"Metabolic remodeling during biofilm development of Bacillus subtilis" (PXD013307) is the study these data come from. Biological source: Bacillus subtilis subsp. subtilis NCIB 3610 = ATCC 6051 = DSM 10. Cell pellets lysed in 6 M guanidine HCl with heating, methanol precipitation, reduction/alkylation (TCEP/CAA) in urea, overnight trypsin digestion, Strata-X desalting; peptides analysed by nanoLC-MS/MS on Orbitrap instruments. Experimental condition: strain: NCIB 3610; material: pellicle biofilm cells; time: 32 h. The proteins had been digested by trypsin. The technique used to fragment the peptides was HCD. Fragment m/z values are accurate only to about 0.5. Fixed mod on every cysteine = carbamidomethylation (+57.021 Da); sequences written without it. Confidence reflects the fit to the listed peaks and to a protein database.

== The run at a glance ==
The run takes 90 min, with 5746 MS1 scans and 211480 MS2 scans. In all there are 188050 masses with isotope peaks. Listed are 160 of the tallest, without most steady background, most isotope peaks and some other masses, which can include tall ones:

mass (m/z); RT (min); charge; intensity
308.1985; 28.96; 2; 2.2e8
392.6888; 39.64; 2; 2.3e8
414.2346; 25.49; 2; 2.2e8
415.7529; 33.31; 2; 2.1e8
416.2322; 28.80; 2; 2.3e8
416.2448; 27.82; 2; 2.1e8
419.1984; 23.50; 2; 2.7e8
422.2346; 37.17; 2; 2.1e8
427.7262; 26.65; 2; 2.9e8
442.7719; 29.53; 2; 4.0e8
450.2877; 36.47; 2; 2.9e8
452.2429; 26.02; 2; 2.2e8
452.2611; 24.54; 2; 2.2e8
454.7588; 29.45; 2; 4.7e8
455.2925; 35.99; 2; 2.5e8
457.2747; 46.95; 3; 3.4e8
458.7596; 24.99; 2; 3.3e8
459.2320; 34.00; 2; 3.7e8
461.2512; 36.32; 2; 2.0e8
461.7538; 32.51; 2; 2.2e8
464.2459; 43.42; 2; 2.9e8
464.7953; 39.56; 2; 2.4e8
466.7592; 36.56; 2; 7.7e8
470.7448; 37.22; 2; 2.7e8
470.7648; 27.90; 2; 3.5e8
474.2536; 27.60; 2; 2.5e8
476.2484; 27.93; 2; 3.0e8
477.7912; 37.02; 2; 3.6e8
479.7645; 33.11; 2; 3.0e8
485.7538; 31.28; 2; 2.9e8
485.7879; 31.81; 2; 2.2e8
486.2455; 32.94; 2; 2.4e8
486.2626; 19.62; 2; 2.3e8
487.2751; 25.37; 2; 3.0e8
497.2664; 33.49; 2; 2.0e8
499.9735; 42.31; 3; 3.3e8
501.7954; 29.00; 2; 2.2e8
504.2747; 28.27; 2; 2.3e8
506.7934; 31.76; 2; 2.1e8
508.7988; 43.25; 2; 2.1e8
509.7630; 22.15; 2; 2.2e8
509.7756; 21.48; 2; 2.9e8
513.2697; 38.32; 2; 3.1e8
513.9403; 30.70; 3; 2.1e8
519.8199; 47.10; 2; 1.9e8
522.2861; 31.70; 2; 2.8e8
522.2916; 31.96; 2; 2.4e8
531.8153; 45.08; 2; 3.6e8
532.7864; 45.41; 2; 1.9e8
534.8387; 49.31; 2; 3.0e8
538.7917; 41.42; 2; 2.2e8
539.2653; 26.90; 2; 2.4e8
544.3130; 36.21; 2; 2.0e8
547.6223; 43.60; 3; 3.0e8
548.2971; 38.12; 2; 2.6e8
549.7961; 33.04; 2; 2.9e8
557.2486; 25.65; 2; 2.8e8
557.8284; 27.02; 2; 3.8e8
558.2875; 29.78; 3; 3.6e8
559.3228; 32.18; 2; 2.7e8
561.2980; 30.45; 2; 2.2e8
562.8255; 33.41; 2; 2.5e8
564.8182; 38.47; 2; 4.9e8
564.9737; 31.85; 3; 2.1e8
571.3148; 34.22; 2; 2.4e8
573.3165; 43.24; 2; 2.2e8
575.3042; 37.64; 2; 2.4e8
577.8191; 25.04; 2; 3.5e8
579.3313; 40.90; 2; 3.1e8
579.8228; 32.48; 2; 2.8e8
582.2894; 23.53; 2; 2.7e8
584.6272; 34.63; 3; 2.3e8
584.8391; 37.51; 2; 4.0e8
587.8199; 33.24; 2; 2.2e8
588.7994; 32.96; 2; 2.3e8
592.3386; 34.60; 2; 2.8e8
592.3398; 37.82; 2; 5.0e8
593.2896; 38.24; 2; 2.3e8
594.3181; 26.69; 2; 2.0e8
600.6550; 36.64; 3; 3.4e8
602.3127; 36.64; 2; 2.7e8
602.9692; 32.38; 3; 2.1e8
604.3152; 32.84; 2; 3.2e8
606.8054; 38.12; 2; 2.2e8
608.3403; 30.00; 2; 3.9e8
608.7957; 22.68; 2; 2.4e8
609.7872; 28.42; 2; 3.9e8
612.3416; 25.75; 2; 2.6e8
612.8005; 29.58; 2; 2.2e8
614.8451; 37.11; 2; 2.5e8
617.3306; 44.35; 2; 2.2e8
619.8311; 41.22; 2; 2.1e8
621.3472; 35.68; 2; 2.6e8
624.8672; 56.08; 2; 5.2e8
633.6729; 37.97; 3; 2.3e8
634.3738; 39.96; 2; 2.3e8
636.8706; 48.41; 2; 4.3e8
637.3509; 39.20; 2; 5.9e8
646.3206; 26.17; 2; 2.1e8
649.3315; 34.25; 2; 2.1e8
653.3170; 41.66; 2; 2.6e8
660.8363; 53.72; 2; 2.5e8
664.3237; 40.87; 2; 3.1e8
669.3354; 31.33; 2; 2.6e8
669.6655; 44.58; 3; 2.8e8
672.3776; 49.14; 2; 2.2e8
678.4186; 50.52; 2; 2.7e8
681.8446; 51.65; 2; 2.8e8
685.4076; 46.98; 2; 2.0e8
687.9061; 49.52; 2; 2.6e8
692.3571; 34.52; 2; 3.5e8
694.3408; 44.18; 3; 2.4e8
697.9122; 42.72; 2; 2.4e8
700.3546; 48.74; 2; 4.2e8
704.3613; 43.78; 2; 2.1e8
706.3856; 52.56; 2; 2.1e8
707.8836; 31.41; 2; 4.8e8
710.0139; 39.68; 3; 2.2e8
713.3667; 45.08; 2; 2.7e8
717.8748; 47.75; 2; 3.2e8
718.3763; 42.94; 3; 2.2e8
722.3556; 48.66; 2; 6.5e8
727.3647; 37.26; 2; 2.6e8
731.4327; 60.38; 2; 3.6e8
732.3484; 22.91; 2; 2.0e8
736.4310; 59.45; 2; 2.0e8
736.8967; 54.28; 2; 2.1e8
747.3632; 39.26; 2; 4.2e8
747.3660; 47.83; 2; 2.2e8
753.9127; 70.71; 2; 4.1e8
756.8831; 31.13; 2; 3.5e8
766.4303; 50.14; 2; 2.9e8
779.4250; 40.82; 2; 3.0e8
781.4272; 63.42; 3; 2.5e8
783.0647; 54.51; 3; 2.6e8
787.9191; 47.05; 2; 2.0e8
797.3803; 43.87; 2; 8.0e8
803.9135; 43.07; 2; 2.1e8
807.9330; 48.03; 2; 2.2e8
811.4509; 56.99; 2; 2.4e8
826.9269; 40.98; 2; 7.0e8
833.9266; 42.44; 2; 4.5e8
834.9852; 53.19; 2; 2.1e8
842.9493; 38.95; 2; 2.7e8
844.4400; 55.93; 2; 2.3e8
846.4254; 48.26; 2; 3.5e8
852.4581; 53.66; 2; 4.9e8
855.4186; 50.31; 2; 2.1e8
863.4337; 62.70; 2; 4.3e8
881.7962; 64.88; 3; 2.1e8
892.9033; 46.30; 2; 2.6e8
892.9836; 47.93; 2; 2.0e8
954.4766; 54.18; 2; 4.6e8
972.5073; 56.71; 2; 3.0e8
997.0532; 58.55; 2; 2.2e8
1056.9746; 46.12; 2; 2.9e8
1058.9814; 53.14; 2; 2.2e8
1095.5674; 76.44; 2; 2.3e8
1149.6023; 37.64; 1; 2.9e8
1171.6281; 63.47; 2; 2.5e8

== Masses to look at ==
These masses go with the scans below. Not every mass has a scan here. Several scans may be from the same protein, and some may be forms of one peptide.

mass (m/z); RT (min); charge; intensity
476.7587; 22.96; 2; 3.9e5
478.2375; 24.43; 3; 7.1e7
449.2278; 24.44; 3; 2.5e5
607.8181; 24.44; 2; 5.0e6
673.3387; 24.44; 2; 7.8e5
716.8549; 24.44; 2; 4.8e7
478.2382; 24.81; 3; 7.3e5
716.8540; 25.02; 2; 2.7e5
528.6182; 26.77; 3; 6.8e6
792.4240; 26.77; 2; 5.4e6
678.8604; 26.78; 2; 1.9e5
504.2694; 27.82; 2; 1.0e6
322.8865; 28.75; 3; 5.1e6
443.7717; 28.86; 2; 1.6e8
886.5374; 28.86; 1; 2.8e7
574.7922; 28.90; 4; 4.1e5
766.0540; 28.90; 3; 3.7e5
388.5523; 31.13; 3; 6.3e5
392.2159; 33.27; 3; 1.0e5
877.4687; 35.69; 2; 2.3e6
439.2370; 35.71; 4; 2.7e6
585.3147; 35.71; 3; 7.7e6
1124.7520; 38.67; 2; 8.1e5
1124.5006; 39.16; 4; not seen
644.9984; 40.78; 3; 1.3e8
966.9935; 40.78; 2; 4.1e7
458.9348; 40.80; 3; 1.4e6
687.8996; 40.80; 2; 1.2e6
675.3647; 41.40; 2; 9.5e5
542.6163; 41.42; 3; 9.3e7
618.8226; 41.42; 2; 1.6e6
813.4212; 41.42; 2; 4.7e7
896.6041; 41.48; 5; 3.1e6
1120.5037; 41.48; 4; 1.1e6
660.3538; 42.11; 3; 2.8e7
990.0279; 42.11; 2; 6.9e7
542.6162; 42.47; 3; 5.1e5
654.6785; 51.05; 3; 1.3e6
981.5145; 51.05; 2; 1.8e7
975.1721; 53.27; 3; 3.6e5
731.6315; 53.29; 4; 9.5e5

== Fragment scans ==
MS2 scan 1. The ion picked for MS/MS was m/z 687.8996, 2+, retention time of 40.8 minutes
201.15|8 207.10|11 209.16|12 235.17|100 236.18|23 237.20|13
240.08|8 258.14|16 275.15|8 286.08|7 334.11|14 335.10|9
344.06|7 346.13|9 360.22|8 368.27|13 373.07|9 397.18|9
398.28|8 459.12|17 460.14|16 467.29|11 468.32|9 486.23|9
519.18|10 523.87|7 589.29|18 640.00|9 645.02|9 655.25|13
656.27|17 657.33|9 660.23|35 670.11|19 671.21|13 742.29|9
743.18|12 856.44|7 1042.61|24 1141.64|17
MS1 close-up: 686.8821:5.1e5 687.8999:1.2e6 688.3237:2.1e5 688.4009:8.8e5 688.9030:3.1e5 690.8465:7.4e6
Putative IDs:
* PHVWLSPVLAQK - firm, 99%
Assigned peaks: 207.10 a2 | 235.17 b2 | 275.15 y2 | 334.11 b3 | 346.13 y3 | 459.12 y4 | 655.25 y6 | 742.29 y7

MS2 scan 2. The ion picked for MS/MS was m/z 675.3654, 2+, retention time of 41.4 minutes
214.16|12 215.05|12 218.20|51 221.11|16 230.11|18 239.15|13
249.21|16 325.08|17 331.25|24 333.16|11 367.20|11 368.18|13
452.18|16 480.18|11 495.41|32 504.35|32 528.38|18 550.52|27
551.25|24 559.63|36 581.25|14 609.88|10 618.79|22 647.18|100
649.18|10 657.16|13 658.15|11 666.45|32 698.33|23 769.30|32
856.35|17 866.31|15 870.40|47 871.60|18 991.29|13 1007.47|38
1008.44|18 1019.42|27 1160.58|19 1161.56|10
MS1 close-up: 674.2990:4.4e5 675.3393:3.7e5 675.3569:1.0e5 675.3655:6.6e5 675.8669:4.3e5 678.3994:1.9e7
Putative IDs:
* ITQHTAFGYLAK - firm, 99%
Assigned peaks: 215.05 b2 | 218.20 y2 | 325.08 b3-H2O | 331.25 y3 | 452.18 a4 | 480.18 b4 | 495.41 y9-H2O++ | 504.35 y9++ | 551.25 y5 | 581.25 b5 | 609.88 y11-H2O++ | 618.79 y11++ | 666.45 precursor-H2O++ | 698.33 y6 | 769.30 y7 | 856.35 b8 | 870.40 y8 | 1007.47 y9 | 1008.44 y9 M+1 | 1019.42 b9

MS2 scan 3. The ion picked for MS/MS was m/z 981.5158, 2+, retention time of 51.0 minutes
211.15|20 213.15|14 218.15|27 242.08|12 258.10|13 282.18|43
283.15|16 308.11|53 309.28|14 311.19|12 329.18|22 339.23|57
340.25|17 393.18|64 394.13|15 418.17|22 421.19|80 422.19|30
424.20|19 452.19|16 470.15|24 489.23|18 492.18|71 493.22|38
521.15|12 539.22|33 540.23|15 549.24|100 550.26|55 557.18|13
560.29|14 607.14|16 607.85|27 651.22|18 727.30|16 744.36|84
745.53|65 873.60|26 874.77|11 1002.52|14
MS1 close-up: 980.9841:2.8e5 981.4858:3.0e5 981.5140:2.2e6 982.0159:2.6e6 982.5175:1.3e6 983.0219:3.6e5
Putative IDs:
* [-17.0265]-QVPIAGLSPDQEPSAASLAK - firm, 99%
Assigned peaks: 211.15 b2 | 218.15 y2 | 308.11 b3 | 393.18 a4 | 418.17 y4 | 421.19 b4 | 422.19 b4 M+1 | 489.23 y5 | 492.18 b5 | 549.24 b6 | 560.29 y6 | 651.22 y13++ | 727.30 y8-NH3 | 744.36 y8

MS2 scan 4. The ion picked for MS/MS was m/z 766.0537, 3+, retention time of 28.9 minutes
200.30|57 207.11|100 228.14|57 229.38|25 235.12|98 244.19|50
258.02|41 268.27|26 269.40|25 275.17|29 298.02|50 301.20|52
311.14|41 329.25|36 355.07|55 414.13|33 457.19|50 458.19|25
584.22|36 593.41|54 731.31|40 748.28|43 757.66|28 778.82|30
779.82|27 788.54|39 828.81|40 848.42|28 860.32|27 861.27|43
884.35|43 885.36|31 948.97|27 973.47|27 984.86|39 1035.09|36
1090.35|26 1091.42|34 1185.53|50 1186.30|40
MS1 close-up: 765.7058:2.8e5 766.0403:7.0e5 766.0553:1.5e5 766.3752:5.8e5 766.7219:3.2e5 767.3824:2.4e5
Putative IDs:
* NITAQIVKQDPDNKEYYEK - firm, 99%
Assigned peaks: 200.30 a2 | 228.14 b2 | 301.20 a3 | 311.14 b3-H2O | 329.25 b3 | 593.41 y9++ | 731.31 y5 | 778.82 y12++ | 828.81 y13++ | 848.42 b15++ | 948.97 y15++ | 973.47 y7 | 984.86 y16++ | 1035.09 y17++ | 1091.42 y18++ | 1185.53 y9

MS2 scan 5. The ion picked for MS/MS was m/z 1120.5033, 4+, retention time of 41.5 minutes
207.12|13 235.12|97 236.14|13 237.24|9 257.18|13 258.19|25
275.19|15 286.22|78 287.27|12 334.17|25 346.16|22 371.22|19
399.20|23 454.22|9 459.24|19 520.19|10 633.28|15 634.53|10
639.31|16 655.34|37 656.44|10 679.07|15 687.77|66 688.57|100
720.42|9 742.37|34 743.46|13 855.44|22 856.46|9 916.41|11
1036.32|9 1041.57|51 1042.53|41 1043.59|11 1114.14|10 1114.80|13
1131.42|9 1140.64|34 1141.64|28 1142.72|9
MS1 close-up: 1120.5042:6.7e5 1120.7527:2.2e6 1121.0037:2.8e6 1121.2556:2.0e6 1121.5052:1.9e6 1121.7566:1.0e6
Relative to scan 1, this peptide measures about 3104.20 Da heavier. Recurring here: that scan's y2, y3, y4, y6 and y7.
Putative IDs:
* GIDLMEGSEEEHEEHDHGEHEHSHAMDPHVWLSPVLAQK - good, 90%
Assigned peaks: 257.18 y2-H2O | 258.19 a3 or y2-NH3 | 275.19 y2 | 286.22 b3 | 346.16 y3 | 371.22 a4 | 399.20 b4 | 459.24 y4 | 639.31 y11++ | 655.34 y6 | 656.44 y6 M+1 | 687.77 y12++ | 742.37 y7 | 743.46 y7 M+1 | 855.44 y8 | 856.46 y8 M+1 | 1041.57 y9 | 1042.53 y9 M+1 | 1140.64 y10 | 1141.64 y10 M+1

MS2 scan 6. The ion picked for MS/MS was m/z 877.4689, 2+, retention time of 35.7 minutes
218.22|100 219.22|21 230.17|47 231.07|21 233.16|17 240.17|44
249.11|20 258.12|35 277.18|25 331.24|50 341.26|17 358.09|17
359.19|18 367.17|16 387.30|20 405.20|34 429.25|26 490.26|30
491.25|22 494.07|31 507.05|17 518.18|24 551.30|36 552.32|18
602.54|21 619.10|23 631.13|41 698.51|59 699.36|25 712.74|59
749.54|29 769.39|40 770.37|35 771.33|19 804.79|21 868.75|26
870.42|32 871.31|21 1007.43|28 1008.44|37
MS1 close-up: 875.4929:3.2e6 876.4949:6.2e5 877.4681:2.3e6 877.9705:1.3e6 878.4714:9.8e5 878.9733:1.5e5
Relative to scan 2, the neutral mass is about 404.21 Da heavier. The peaks in common include scan 2's y2, y3, y5, y6, y7, y8 and y9.
Putative IDs:
* KEFITQHTAFGYLAK - firm, 99%
Assigned peaks: 218.22 y2 | 230.17 a2 | 240.17 b2-H2O | 258.12 b2 | 331.24 y3 | 387.30 b3-H2O | 405.20 b3 | 490.26 a4 | 494.07 y4 | 518.18 b4 | 551.30 y5 | 552.32 y5 M+1 | 602.54 b10++ or b5-NH3 | 619.10 b5 or y11++ | 698.51 y6 | 699.36 y6 M+1 | 769.39 y7 | 868.75 precursor-H2O++ | 870.42 y8 | 871.31 y8 M+1 | 1007.43 y9

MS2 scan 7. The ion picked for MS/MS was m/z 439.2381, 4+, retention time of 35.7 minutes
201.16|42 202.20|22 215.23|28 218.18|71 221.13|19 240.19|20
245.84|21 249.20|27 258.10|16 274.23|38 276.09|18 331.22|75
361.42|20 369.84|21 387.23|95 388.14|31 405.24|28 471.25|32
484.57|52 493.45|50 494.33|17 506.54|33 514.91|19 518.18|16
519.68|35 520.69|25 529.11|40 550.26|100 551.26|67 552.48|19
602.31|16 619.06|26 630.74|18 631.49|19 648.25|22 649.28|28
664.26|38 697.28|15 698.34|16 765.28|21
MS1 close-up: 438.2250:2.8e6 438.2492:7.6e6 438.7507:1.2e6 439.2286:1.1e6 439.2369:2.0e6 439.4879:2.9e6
The same neutral mass as scan 6, at another charge and at about the same time. Recurring here: that scan's b2, b3, b4, y2, y3, y4, y5 and y6.
Putative IDs:
* KEFITQHTAFGYLAK - firm, 99%
Assigned peaks: 218.18 y2 | 240.19 b2-H2O | 258.10 b2 | 331.22 y3 | 387.23 b3-H2O | 388.14 b3-H2O M+1 | 405.24 b3 | 493.45 b8++ | 494.33 y4 | 518.18 b4 | 529.11 b9++ | 551.26 y5 | 602.31 b10++ or b5-NH3 | 619.06 y11++ | 630.74 b11++ | 698.34 y6

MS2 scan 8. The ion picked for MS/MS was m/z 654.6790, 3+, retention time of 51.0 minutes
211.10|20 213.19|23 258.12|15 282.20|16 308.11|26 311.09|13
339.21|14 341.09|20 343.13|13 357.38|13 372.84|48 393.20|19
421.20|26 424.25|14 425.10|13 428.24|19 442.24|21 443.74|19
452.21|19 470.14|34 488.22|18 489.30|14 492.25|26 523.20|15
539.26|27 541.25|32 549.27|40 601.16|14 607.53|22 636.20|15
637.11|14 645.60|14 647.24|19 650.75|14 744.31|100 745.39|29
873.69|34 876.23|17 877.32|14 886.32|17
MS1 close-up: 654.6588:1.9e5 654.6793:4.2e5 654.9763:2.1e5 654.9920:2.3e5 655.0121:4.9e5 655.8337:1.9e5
The same neutral mass as scan 3, at another charge and at about the same time. Recurring here: that scan's b2, b3, b4, b5, b6, y5, y8 and y13++.
Putative IDs:
* [-17.0265]-QVPIAGLSPDQEPSAASLAK - firm, 99%
Assigned peaks: 211.10 b2 | 308.11 b3 | 372.84 y8++ | 393.20 a4 | 421.20 b4 | 489.30 y5 | 492.25 b5 | 549.27 b6 | 607.53 y12++ | 647.24 y7 | 650.75 y13++ | 744.31 y8 | 745.39 y8 M+1

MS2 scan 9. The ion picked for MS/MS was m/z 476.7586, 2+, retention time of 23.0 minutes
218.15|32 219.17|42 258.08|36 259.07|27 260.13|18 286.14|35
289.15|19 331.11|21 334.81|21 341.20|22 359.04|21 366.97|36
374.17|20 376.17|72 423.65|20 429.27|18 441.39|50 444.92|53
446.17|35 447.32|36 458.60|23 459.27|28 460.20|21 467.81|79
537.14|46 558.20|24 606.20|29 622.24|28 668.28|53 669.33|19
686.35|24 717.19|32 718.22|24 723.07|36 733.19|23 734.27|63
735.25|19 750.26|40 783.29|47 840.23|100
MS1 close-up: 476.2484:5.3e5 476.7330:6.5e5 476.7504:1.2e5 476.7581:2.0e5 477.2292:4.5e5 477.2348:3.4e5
Putative IDs:
* NSKEYIAK - good, 95%
Assigned peaks: 218.15 y2 | 331.11 y3 | 376.17 y6++ | 459.27 b4 | 467.81 precursor-H2O++ | 622.24 b5

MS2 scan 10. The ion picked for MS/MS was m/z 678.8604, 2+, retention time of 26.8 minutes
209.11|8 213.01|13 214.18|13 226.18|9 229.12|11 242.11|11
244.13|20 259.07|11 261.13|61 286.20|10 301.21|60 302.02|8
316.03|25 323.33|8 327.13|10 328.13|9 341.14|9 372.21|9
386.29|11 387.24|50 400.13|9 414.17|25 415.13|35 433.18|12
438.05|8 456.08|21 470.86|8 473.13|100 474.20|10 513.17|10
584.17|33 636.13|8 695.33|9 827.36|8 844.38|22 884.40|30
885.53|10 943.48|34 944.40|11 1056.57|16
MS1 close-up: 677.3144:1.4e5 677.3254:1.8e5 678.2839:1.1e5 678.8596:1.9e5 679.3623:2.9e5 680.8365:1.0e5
Putative IDs:
* TAQIVKQDPDNK - good, 85%
Assigned peaks: 244.13 y2-NH3 | 261.13 y2 | 301.21 b3 | 386.29 a4 | 414.17 b4 | 473.13 y4 | 474.20 y4 M+1 | 513.17 b5 | 827.36 y7-NH3 | 844.38 y7 | 884.40 b8 | 885.53 b8 M+1 | 943.48 y8 | 944.40 y8 M+1 | 1056.57 y9

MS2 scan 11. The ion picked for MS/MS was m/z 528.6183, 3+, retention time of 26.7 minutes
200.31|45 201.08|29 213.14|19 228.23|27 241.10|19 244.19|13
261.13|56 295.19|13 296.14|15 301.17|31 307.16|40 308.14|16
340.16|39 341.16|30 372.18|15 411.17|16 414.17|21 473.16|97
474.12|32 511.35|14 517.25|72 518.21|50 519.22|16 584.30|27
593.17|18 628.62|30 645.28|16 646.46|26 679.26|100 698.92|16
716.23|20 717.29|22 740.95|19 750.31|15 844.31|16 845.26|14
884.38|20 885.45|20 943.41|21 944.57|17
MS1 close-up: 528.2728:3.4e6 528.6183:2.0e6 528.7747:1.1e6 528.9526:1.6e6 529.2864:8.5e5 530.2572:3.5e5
Compared with scan 10, the neutral mass is about 227.13 Da heavier. Shared peaks include scan 10's y2, y4, y7 and y8.
Putative IDs:
* NITAQIVKQDPDNK - firm, 99%
Assigned peaks: 261.13 y2 | 301.17 a3 | 372.18 a4 | 473.16 y4 | 474.12 y4 M+1 | 593.17 y10++ | 628.62 y11++ | 679.26 y12++ | 716.23 y6 | 844.31 y7 | 943.41 y8

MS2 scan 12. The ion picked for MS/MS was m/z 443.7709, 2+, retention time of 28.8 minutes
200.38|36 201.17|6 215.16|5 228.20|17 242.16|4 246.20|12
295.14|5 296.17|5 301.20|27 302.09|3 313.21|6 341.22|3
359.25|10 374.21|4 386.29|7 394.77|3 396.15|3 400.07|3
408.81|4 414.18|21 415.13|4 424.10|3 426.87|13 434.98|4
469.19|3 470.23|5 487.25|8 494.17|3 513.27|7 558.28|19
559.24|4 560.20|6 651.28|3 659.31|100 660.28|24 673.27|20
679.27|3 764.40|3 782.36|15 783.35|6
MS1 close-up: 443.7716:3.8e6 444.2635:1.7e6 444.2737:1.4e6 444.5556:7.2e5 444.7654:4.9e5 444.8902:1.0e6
Putative IDs:
* NITAQIVK - firm, 99%
Assigned peaks: 200.38 a2 | 228.20 b2 | 246.20 y2 | 301.20 a3 | 341.22 y3-H2O | 359.25 y3 | 400.07 b4 | 470.23 y4-NH3 | 487.25 y4 | 558.28 y5 | 559.24 y5 M+1 | 659.31 y6 | 660.28 y6 M+1

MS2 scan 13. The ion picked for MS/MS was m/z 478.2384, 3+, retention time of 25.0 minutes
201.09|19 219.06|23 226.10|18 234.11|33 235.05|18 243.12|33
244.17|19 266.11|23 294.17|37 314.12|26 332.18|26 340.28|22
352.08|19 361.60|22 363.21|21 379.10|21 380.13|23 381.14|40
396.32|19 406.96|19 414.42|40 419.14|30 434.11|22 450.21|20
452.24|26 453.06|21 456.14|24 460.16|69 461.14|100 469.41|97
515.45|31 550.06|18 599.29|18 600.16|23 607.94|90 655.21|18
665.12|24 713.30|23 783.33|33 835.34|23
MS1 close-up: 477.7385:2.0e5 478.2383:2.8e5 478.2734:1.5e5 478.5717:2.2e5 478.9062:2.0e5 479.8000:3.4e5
Putative IDs:
* SMGQGHAVFVNASK - firm, 99%
Assigned peaks: 219.06 b2 | 234.11 y2 | 419.14 y4 | 461.14 b5 | 515.45 y10++ | 600.16 b12++ | 607.94 y12++ | 835.34 y8

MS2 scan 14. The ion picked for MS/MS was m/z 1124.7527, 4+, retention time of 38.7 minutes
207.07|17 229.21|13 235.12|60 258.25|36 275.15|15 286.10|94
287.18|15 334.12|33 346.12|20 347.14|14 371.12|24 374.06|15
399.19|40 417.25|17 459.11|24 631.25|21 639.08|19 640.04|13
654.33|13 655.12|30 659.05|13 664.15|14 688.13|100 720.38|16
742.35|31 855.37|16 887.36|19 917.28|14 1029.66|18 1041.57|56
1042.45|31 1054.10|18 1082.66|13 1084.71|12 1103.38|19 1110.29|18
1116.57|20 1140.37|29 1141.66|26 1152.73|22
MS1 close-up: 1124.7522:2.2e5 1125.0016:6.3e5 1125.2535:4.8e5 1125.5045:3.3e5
Putative IDs:
* GIDLMEGSEEEHEEHDHGEHEHSHAM[+15.9949]DPHVWLSPVLAQK picked at isotope +1 - fair, 65%
* GIDLM[+15.9949]EGSEEEHEEHDHGEHEHSHAMDPHVWLSPVLAQK picked at isotope +1 - speculative, 20%
Assigned peaks, assuming the first: 275.15 y2 | 286.10 b3 | 346.12 y3 | 371.12 a4 | 399.19 b4 | 459.11 y4 | 631.25 a6 | 664.15 b12++ | 742.35 y7 | 855.37 y8 | 1041.57 y9 | 1042.45 y9 M+1 | 1140.37 b20-H2O++

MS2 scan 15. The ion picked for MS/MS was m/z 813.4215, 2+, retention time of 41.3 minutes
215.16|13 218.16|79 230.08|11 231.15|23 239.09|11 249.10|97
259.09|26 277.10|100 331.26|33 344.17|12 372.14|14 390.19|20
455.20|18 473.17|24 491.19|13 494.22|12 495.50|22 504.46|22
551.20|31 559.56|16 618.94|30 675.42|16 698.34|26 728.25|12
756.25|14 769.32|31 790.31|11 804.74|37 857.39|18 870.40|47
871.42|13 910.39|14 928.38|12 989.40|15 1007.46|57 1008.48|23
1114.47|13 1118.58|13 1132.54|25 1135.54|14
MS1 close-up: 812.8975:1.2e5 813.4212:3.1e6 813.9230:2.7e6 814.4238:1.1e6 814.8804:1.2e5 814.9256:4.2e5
Compared with scan 6, this peptide measures about 128.09 Da lighter. Shared peaks include scan 6's y2, y3, y4, y5, y6, y7, y8 and y9. Moved by the same mass: that scan's b3 to 277.10 (b2 here), b4 to 390.19 (b3 here).
Putative IDs:
* EFITQHTAFGYLAK - firm, 99%
Assigned peaks: 218.16 y2 | 249.10 a2 | 259.09 b2-H2O | 277.10 b2 | 331.26 y3 | 372.14 b3-H2O | 390.19 b3 | 473.17 b4-H2O | 491.19 b4 | 494.22 y4 | 504.46 y9++ | 551.20 y5 | 618.94 y11++ | 675.42 y12++ | 698.34 y6 | 728.25 a6 | 756.25 b6 | 769.32 y7 | 804.74 precursor-H2O++ | 857.39 b7 | 870.40 y8 | 871.42 y8 M+1 | 910.39 b8-H2O | 928.38 b8 | 1007.46 y9 | 1008.48 y9 M+1 | 1114.47 b10-H2O | 1118.58 y10-NH3 | 1132.54 b10 | 1135.54 y10

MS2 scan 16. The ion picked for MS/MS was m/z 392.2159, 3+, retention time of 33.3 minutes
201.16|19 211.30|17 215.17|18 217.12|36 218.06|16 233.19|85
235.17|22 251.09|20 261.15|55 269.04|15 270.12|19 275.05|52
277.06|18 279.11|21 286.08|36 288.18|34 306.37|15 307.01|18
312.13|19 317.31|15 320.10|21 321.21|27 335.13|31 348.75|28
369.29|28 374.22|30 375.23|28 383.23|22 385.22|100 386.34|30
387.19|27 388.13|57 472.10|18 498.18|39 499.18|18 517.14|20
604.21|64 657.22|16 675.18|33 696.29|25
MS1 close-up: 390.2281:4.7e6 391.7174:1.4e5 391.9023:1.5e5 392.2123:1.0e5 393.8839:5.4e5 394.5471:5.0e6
Putative IDs:
* VADTLASEIGAK - firm, 99%
Assigned peaks: 218.06 y2 | 275.05 y3 | 277.06 b6-H2O++ | 286.08 b3 or b6++ | 385.22 b8-H2O++ | 388.13 y4 | 517.14 y5 | 604.21 y6 | 657.22 y7-H2O | 675.18 y7

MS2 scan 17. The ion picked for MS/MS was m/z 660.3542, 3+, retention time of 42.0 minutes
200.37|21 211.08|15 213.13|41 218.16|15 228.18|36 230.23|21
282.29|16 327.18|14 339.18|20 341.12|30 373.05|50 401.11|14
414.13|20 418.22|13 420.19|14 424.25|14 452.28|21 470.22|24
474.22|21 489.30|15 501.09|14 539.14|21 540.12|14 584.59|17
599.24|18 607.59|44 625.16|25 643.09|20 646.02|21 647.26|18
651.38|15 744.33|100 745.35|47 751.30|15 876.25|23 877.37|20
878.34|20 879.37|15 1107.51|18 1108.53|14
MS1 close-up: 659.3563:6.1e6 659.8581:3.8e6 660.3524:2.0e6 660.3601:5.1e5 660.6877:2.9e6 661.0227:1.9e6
Compared with scan 3, the neutral mass is about 17.02 Da heavier. Recurring here: scan 3's y2, y4, y5 and y8. Shifted by that mass: scan 3's b2 to 228.18.
Putative IDs:
* QVPIAGLSPDQEPSAASLAK - good, 90%
Assigned peaks: 211.08 b2-NH3 | 218.16 y2 | 228.18 b2 | 373.05 y8++ | 401.11 y4-NH3 | 418.22 y4 | 420.19 b4-H2O | 489.30 y5 | 501.09 y10++ | 607.59 y12++ | 744.33 y8 | 745.35 y8 M+1 | 876.25 y18++

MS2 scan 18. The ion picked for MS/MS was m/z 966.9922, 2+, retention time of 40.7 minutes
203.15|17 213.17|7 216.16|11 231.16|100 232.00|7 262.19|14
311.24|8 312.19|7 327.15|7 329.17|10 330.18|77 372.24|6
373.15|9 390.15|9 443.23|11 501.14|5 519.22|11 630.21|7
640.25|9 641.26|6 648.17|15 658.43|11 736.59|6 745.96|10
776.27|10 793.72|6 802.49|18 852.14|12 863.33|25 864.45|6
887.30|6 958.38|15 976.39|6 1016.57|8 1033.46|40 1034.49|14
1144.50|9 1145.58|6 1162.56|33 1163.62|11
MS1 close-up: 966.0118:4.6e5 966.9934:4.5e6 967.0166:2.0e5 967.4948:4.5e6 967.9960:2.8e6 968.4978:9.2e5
Putative IDs:
* TEVLNTLEGLSKEEQDK - firm, 99%
Assigned peaks: 203.15 a2 | 213.17 b2-H2O | 231.16 b2 | 262.19 y2 | 330.18 b3 | 372.24 y3-H2O | 373.15 y3-NH3 | 390.15 y3 | 443.23 b4 | 501.14 y4-H2O | 519.22 y4 | 630.21 y5-H2O | 640.25 b6-H2O | 648.17 y5 | 658.43 b6 | 745.96 y13++ | 776.27 y6 | 802.49 y14++ | 852.14 y15++ | 863.33 y7 | 864.45 y7 M+1 | 976.39 y8 | 1016.57 y9-NH3 | 1033.46 y9 | 1034.49 y9 M+1 | 1144.50 y10-H2O | 1162.56 y10 | 1163.62 y10 M+1

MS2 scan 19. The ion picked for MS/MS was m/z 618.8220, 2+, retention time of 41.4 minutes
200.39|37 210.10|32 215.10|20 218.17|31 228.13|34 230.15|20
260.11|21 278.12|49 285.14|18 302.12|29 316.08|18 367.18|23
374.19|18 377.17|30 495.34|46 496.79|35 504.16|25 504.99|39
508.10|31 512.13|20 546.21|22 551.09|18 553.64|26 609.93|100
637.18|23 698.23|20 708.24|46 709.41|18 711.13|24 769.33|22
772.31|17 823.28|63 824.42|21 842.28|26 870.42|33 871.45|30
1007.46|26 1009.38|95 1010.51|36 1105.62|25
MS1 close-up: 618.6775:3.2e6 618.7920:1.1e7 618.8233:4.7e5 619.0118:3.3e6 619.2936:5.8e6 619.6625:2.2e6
Against scan 2, this peptide measures about 113.09 Da lighter. The two peak together, so the shorter may have broken off the longer in the ion source. Recurring here: scan 2's y2, y5, y6, y7, y8, y9 and y9++. Moved by the same mass: scan 2's b4 to 367.18 (b3 here).
Putative IDs:
* TQHTAFGYLAK - firm, 99%
Assigned peaks: 218.17 y2 | 230.15 b2 | 367.18 b3 | 504.16 y9++ | 551.09 y5 | 609.93 precursor-H2O++ | 698.23 y6 | 769.33 y7 | 870.42 y8 | 1007.46 y9

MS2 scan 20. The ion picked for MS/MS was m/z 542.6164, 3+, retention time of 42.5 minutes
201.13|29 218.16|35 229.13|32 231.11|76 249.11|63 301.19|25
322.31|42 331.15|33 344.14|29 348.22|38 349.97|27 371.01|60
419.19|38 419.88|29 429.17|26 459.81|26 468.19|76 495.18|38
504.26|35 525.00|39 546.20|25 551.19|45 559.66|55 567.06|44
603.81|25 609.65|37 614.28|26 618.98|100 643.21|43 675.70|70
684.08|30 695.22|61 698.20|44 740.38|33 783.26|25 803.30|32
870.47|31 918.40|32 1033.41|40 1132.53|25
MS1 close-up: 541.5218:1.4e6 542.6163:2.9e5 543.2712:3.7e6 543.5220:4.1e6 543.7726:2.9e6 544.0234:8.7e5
Same neutral mass as scan 15, at another charge. Shared peaks include scan 15's y2, y3, y5, y6, y8, y9++, y11++ and y12++.
Putative IDs:
* EFITQHTAFGYLAK - firm, 99%
Assigned peaks: 201.13 y2-NH3 | 218.16 y2 | 249.11 a2 | 331.15 y3 | 349.97 y6++ | 429.17 b7++ | 504.26 y9++ | 551.19 y5 | 567.06 b10++ | 618.98 y11++ | 675.70 y12++ | 698.20 y6 | 740.38 b13++ | 870.47 y8 | 1132.53 b10

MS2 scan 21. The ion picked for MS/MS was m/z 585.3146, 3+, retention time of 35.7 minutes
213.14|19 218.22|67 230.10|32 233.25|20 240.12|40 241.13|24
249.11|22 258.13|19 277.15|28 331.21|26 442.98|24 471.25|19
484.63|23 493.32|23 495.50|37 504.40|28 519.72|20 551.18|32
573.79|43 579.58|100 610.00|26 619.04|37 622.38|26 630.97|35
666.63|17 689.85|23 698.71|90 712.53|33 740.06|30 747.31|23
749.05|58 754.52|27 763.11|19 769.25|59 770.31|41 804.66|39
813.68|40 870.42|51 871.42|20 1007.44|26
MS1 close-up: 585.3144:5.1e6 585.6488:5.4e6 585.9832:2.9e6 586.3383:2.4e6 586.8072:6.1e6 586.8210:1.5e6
Same neutral mass as scan 6, at another charge and at about the same time. Recurring here: scan 6's b2, y2, y3, y5, y8 and y9.
Putative IDs:
* KEFITQHTAFGYLAK - firm, 99%
Assigned peaks: 218.22 y2 | 230.10 a2 | 240.12 b2-H2O | 258.13 b2 | 331.21 y3 | 442.98 b7++ | 493.32 b8++ | 504.40 y9++ | 519.72 b9-H2O++ | 551.18 y5 | 579.58 precursor-H2O+++ | 610.00 y11-H2O++ | 619.04 y11++ | 630.97 b11++ | 712.53 b12++ | 747.31 b6 | 749.05 y13++ | 769.25 y7 or b13++ | 804.66 b14++ | 813.68 y14++ | 870.42 y8 | 871.42 y8 M+1 | 1007.44 y9

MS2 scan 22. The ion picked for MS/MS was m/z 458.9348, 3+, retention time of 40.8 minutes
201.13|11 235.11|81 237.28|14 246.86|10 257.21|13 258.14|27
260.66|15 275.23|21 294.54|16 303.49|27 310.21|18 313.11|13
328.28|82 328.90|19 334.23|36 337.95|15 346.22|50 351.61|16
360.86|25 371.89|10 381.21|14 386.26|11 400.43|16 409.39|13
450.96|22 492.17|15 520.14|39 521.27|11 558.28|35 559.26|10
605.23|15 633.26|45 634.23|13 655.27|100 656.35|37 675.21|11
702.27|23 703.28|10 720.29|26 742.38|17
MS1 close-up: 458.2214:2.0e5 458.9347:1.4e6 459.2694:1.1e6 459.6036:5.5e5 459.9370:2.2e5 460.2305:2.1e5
The same neutral mass as scan 1, at another charge and at about the same time. Recurring here: that scan's b2, b3, y2, y3, y6 and y7.
Putative IDs:
* PHVWLSPVLAQK - firm, 99%
Assigned peaks: 235.11 b2 | 260.66 b4++ | 275.23 y2 | 328.28 y6++ | 334.23 b3 | 346.22 y3 | 360.86 b6++ | 371.89 y7++ | 409.39 b7++ | 520.14 b4 | 558.28 y5 | 559.26 y5 M+1 | 633.26 b5 | 634.23 b5 M+1 | 655.27 y6 | 656.35 y6 M+1 | 720.29 b6 | 742.38 y7

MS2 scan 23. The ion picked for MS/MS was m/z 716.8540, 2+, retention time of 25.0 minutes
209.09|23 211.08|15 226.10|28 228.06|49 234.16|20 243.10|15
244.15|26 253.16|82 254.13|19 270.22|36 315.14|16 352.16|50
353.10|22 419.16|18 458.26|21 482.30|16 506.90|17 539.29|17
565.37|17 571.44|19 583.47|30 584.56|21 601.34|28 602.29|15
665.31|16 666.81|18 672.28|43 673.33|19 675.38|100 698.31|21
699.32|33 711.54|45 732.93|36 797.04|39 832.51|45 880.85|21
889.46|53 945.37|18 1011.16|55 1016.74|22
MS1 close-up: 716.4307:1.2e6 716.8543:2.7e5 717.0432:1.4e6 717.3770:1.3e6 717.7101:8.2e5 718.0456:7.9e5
Putative IDs:
* SMGQGHAVFVNASK - good, 90%
Assigned peaks: 234.16 y2 | 419.16 y4 | 458.26 b9++ | 665.31 y6

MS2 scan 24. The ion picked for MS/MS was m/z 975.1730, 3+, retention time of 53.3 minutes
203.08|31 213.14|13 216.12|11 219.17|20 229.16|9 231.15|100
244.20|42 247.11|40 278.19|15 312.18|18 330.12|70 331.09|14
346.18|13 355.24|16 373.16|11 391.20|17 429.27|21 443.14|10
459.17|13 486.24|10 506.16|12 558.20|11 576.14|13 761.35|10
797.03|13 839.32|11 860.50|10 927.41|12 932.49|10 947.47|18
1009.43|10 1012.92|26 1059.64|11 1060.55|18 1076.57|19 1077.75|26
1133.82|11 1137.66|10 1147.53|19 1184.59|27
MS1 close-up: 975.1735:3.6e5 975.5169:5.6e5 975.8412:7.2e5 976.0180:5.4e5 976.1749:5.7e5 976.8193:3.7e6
Relative to scan 18, this peptide measures about 990.53 Da heavier. Recurring here: scan 18's b2, b3 and b4.
Putative IDs:
* TEVLNTLEGLSKEEQDKGLGYIDIMK - firm, 99%
Assigned peaks: 203.08 a2 | 213.14 b2-H2O | 231.15 b2 | 278.19 y2 | 312.18 b3-H2O | 330.12 b3 | 373.16 y3-H2O | 391.20 y3 | 443.14 b4 | 506.16 y4 | 839.32 y7 | 927.41 y16++ | 1009.43 y9 | 1012.92 y18++ | 1133.82 y20++ | 1137.66 y10 | 1184.59 y21++

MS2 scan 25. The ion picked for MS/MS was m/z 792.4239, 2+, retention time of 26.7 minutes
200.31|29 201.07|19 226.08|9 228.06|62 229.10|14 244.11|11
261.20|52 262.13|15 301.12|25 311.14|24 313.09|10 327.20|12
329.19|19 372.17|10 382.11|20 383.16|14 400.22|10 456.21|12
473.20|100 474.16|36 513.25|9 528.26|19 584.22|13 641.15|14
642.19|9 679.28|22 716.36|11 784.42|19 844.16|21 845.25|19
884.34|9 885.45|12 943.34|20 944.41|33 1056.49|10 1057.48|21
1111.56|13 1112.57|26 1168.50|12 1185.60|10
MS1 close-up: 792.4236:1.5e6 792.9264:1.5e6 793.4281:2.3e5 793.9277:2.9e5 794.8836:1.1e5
Same neutral mass as scan 11, at another charge and at about the same time. The peaks in common include that scan's y2, y4, y6, y7 and y8.
Putative IDs:
* NITAQIVKQDPDNK - firm, 99%
Assigned peaks: 228.06 b2 | 244.11 y2-NH3 | 261.20 y2 | 301.12 a3 | 311.14 b3-H2O | 329.19 b3 | 372.17 a4 | 382.11 b4-H2O | 400.22 b4 | 456.21 y4-NH3 | 473.20 y4 | 474.16 y4 M+1 | 528.26 b5 | 641.15 b6 | 716.36 y6 | 844.16 y7 | 943.34 y8 | 1056.49 y9 | 1111.56 b10

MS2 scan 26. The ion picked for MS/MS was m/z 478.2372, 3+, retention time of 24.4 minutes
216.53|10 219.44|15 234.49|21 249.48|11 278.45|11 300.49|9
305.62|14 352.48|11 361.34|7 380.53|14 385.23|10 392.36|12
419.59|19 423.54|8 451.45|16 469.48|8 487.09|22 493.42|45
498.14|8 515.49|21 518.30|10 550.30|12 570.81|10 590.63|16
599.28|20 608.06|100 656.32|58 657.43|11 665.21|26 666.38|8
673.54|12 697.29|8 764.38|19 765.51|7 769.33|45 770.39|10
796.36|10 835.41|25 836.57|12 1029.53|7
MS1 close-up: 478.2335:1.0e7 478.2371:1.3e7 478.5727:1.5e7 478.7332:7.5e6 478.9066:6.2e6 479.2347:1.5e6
Same precursor as scan 13. The peaks in common include scan 13's b2, y2, y4, y10++ and y12++.
Putative IDs:
* SMGQGHAVFVNASK - firm, 99%
Assigned peaks: 216.53 y2-H2O | 219.44 b2 | 234.49 y2 | 305.62 y3 | 419.59 y4 | 487.09 y9++ | 515.49 y10++ | 599.28 y12-H2O++ | 608.06 y12++ | 673.54 y13++

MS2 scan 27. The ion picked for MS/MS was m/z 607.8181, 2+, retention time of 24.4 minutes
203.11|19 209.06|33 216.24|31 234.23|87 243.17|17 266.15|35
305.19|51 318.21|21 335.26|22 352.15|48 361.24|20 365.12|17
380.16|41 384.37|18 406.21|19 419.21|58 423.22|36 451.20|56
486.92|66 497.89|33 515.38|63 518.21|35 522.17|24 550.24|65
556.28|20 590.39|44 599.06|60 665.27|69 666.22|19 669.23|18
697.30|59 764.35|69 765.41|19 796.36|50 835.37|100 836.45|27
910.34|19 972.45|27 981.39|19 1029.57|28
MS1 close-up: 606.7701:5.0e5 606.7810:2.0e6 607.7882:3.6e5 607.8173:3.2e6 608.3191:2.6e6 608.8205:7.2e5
Relative to scan 26, the neutral mass is about 218.07 Da lighter. The two peak together, so the shorter may have broken off the longer in the ion source. The peaks in common include scan 26's y2, y3, y4, y9++ and y10++.
Putative IDs:
* GQGHAVFVNASK - firm, 99%
Assigned peaks: 234.23 y2 | 243.17 b3 | 305.19 y3 | 352.15 a4 | 380.16 b4 | 419.21 y4 | 423.22 a5 | 451.20 b5 | 486.92 y9++ | 515.38 y10++ | 518.21 y5 | 550.24 b6 | 599.06 precursor-H2O++ | 665.27 y6 | 666.22 y6 M+1 | 697.30 b7 | 764.35 y7 | 765.41 y7 M+1 | 796.36 b8 | 835.37 y8 | 836.45 y8 M+1 | 910.34 b9 | 972.45 y9 | 981.39 b10 | 1029.57 y10

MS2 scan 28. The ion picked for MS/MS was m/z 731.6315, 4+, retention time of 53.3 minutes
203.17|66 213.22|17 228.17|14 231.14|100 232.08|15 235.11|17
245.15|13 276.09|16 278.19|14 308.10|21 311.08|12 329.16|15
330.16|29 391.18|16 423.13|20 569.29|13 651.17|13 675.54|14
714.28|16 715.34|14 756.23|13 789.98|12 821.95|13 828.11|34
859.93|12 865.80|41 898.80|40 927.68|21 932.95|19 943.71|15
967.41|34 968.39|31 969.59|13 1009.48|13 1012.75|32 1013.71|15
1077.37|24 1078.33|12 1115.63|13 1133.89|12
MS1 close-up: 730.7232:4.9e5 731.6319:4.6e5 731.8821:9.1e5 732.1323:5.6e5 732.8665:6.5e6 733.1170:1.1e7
The same neutral mass as scan 24, in a different charge state and at about the same time. The peaks in common include that scan's b2, b3, y2, y3, y9, y16++, y18++ and y20++.
Putative IDs:
* TEVLNTLEGLSKEEQDKGLGYIDIMK - firm, 99%
Assigned peaks: 203.17 a2 | 231.14 b2 | 278.19 y2 | 330.16 b3 | 391.18 y3 | 569.29 y10++ | 675.54 y18+++ | 756.23 y20+++ | 789.98 y21+++ | 865.80 y23+++ | 898.80 y24+++ | 927.68 y16++ | 1009.48 y9 | 1012.75 y18++ | 1077.37 y19++ | 1133.89 y20++

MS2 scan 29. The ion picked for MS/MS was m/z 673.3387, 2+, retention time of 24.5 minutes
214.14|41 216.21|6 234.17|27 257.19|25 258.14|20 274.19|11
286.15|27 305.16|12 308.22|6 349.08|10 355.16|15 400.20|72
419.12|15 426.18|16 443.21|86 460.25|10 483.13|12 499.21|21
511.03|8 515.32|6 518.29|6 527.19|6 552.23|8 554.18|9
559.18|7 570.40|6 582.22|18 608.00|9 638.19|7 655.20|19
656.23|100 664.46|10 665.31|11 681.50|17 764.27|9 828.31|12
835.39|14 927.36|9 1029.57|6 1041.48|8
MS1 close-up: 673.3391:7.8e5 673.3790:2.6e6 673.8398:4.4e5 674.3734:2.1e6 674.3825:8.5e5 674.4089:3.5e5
Compared with scan 26, the neutral mass is about 87.03 Da lighter. The two peak together, so the shorter may have broken off the longer in the ion source. The peaks in common include that scan's y2, y3, y4, y10++ and y12++.
Putative IDs:
* MGQGHAVFVNASK - firm, 99%
Assigned peaks: 216.21 y2-H2O | 234.17 y2 | 305.16 y3 | 419.12 y4 | 483.13 a5 | 511.03 b5 | 515.32 y10++ | 518.29 y5 | 554.18 a6 | 570.40 y11-H2O++ | 582.22 b6 | 608.00 y12++ | 664.46 precursor-H2O++ | 665.31 y6 | 764.27 y7 | 828.31 b8 | 835.39 y8 | 927.36 b9 | 1029.57 y10 | 1041.48 b10

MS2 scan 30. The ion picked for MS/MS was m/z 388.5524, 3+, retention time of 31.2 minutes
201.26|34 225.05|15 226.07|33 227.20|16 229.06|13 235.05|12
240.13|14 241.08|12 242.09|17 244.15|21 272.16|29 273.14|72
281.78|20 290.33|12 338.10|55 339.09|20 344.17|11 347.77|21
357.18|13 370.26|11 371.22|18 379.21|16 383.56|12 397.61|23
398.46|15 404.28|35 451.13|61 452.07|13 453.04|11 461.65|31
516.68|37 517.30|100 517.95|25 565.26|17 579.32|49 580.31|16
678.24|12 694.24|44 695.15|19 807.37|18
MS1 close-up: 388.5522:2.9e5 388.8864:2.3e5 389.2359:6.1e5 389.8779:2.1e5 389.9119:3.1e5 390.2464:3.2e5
Putative IDs:
* LQDLDKLYR - firm, 99%
Assigned peaks: 225.05 b2-NH3 | 242.09 b2 | 290.33 y4++ | 338.10 y2 | 347.77 y5++ | 357.18 b3 or b6++ | 404.28 y6++ | 451.13 y3 | 452.07 y3 M+1 | 461.65 y7++ | 579.32 y4 | 580.31 y4 M+1 | 694.24 y5 | 695.15 y5 M+1 | 807.37 y6

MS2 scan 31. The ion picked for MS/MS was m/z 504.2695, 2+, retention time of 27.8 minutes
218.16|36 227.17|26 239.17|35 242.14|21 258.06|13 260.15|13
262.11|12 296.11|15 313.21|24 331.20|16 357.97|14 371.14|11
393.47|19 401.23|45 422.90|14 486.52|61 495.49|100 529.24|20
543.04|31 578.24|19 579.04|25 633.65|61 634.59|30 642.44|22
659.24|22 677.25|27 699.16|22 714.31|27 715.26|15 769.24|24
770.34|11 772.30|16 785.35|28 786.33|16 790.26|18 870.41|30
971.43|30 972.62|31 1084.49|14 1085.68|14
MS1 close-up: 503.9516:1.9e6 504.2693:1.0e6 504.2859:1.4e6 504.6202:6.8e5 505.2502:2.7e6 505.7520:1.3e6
Relative to scan 19, the neutral mass is about 229.11 Da lighter. Shared peaks include scan 19's y2, y7 and y8.
Putative IDs:
* HTAFGYLAK - firm, 98%
Assigned peaks: 218.16 y2 | 239.17 b2 | 313.21 y3-H2O | 331.20 y3 | 495.49 precursor-H2O++ | 659.24 b6-H2O | 677.25 b6 | 769.24 y7 | 770.34 y7 M+1 | 772.30 b7-H2O | 790.26 b7 | 870.41 y8

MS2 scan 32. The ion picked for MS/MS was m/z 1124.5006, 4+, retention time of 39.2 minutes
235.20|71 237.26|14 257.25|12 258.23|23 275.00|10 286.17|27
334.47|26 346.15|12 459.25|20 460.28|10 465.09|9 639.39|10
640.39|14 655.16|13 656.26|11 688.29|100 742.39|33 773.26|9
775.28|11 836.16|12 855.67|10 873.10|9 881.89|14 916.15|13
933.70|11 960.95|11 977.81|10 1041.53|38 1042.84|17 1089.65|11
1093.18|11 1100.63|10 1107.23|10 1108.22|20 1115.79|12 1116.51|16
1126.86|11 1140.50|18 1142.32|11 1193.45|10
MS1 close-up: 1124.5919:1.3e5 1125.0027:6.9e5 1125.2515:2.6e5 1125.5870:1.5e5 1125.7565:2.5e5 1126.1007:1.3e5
Putative IDs:
* GIDLM[+15.9949]EGSEEEHEEHDHGEHEHSHAMDPHVWLSPVLAQK - tentative, 50%
* GIDLMEGSEEEHEEHDHGEHEHSHAM[+15.9949]DPHVWLSPVLAQK - tentative, 40%
Assigned peaks, assuming the first: 275.00 y2 | 286.17 b3 | 346.15 y3 | 459.25 y4 | 639.39 y11++ | 688.29 y12++ | 742.39 y7 | 1041.53 y9 | 1140.50 y10 or y29+++

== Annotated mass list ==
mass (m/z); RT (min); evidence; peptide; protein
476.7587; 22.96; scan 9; NSKEYIAK; znuA
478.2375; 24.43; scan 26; SMGQGHAVFVNASK; znuA
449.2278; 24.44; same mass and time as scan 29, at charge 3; MGQGHAVFVNASK; znuA
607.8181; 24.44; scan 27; GQGHAVFVNASK; znuA
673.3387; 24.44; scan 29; MGQGHAVFVNASK; znuA
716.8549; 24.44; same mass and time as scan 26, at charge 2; SMGQGHAVFVNASK; znuA
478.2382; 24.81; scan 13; SMGQGHAVFVNASK; znuA
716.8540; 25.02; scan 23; SMGQGHAVFVNASK; znuA
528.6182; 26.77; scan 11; NITAQIVKQDPDNK; znuA
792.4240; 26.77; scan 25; NITAQIVKQDPDNK; znuA
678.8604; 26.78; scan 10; TAQIVKQDPDNK; znuA
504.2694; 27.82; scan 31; HTAFGYLAK; znuA
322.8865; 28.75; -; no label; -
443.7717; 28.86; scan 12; NITAQIVK; znuA
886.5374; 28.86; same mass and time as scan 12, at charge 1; NITAQIVK; znuA
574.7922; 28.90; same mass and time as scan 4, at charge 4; NITAQIVKQDPDNKEYYEK; znuA
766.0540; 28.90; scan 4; NITAQIVKQDPDNKEYYEK; znuA
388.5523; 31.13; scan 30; LQDLDKLYR; znuA
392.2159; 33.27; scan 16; VADTLASEIGAK; znuA
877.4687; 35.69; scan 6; KEFITQHTAFGYLAK; znuA
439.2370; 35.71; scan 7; KEFITQHTAFGYLAK; znuA
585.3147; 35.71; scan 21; KEFITQHTAFGYLAK; znuA
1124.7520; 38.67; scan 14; GIDLMEGSEEEHEEHDHGEHEHSHAM[+15.9949]DPHVWLSPVLAQK picked at isotope +1 (site uncertain); znuA
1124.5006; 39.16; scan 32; GIDLM[+15.9949]EGSEEEHEEHDHGEHEHSHAMDPHVWLSPVLAQK (site uncertain); znuA
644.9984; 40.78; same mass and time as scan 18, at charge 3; TEVLNTLEGLSKEEQDK; znuA
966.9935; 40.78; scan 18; TEVLNTLEGLSKEEQDK; znuA
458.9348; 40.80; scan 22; PHVWLSPVLAQK; znuA
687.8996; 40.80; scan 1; PHVWLSPVLAQK; znuA
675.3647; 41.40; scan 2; ITQHTAFGYLAK; znuA
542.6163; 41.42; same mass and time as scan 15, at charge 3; EFITQHTAFGYLAK; znuA
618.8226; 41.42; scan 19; TQHTAFGYLAK; znuA
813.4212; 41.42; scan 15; EFITQHTAFGYLAK; znuA
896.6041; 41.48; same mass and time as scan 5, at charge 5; GIDLMEGSEEEHEEHDHGEHEHSHAMDPHVWLSPVLAQK; znuA
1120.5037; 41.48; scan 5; GIDLMEGSEEEHEEHDHGEHEHSHAMDPHVWLSPVLAQK; znuA
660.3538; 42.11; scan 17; QVPIAGLSPDQEPSAASLAK; znuA
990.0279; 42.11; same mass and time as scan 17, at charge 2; QVPIAGLSPDQEPSAASLAK; znuA
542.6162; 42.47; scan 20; EFITQHTAFGYLAK; znuA
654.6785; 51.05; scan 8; [-17.0265]-QVPIAGLSPDQEPSAASLAK; znuA
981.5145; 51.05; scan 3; [-17.0265]-QVPIAGLSPDQEPSAASLAK; znuA
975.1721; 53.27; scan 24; TEVLNTLEGLSKEEQDKGLGYIDIMK; znuA
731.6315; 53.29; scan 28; TEVLNTLEGLSKEEQDKGLGYIDIMK; znuA

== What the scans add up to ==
- Scans 1, 2, 3, 4, 5, 6, 7, 8, 9, 10, 11, 12, 13, 14, 15, 16, 17, 18, 19, 20, 21, 22, 23, 24, 25, 26, 27, 28, 29, 30, 31 and 32: 20 peptides of High-affinity zinc uptake system protein ZnuA (znuA, O34966). These scans cover residues 106-158, 162-197, 206-220, 226-245 and 268-305 of its 319 residues.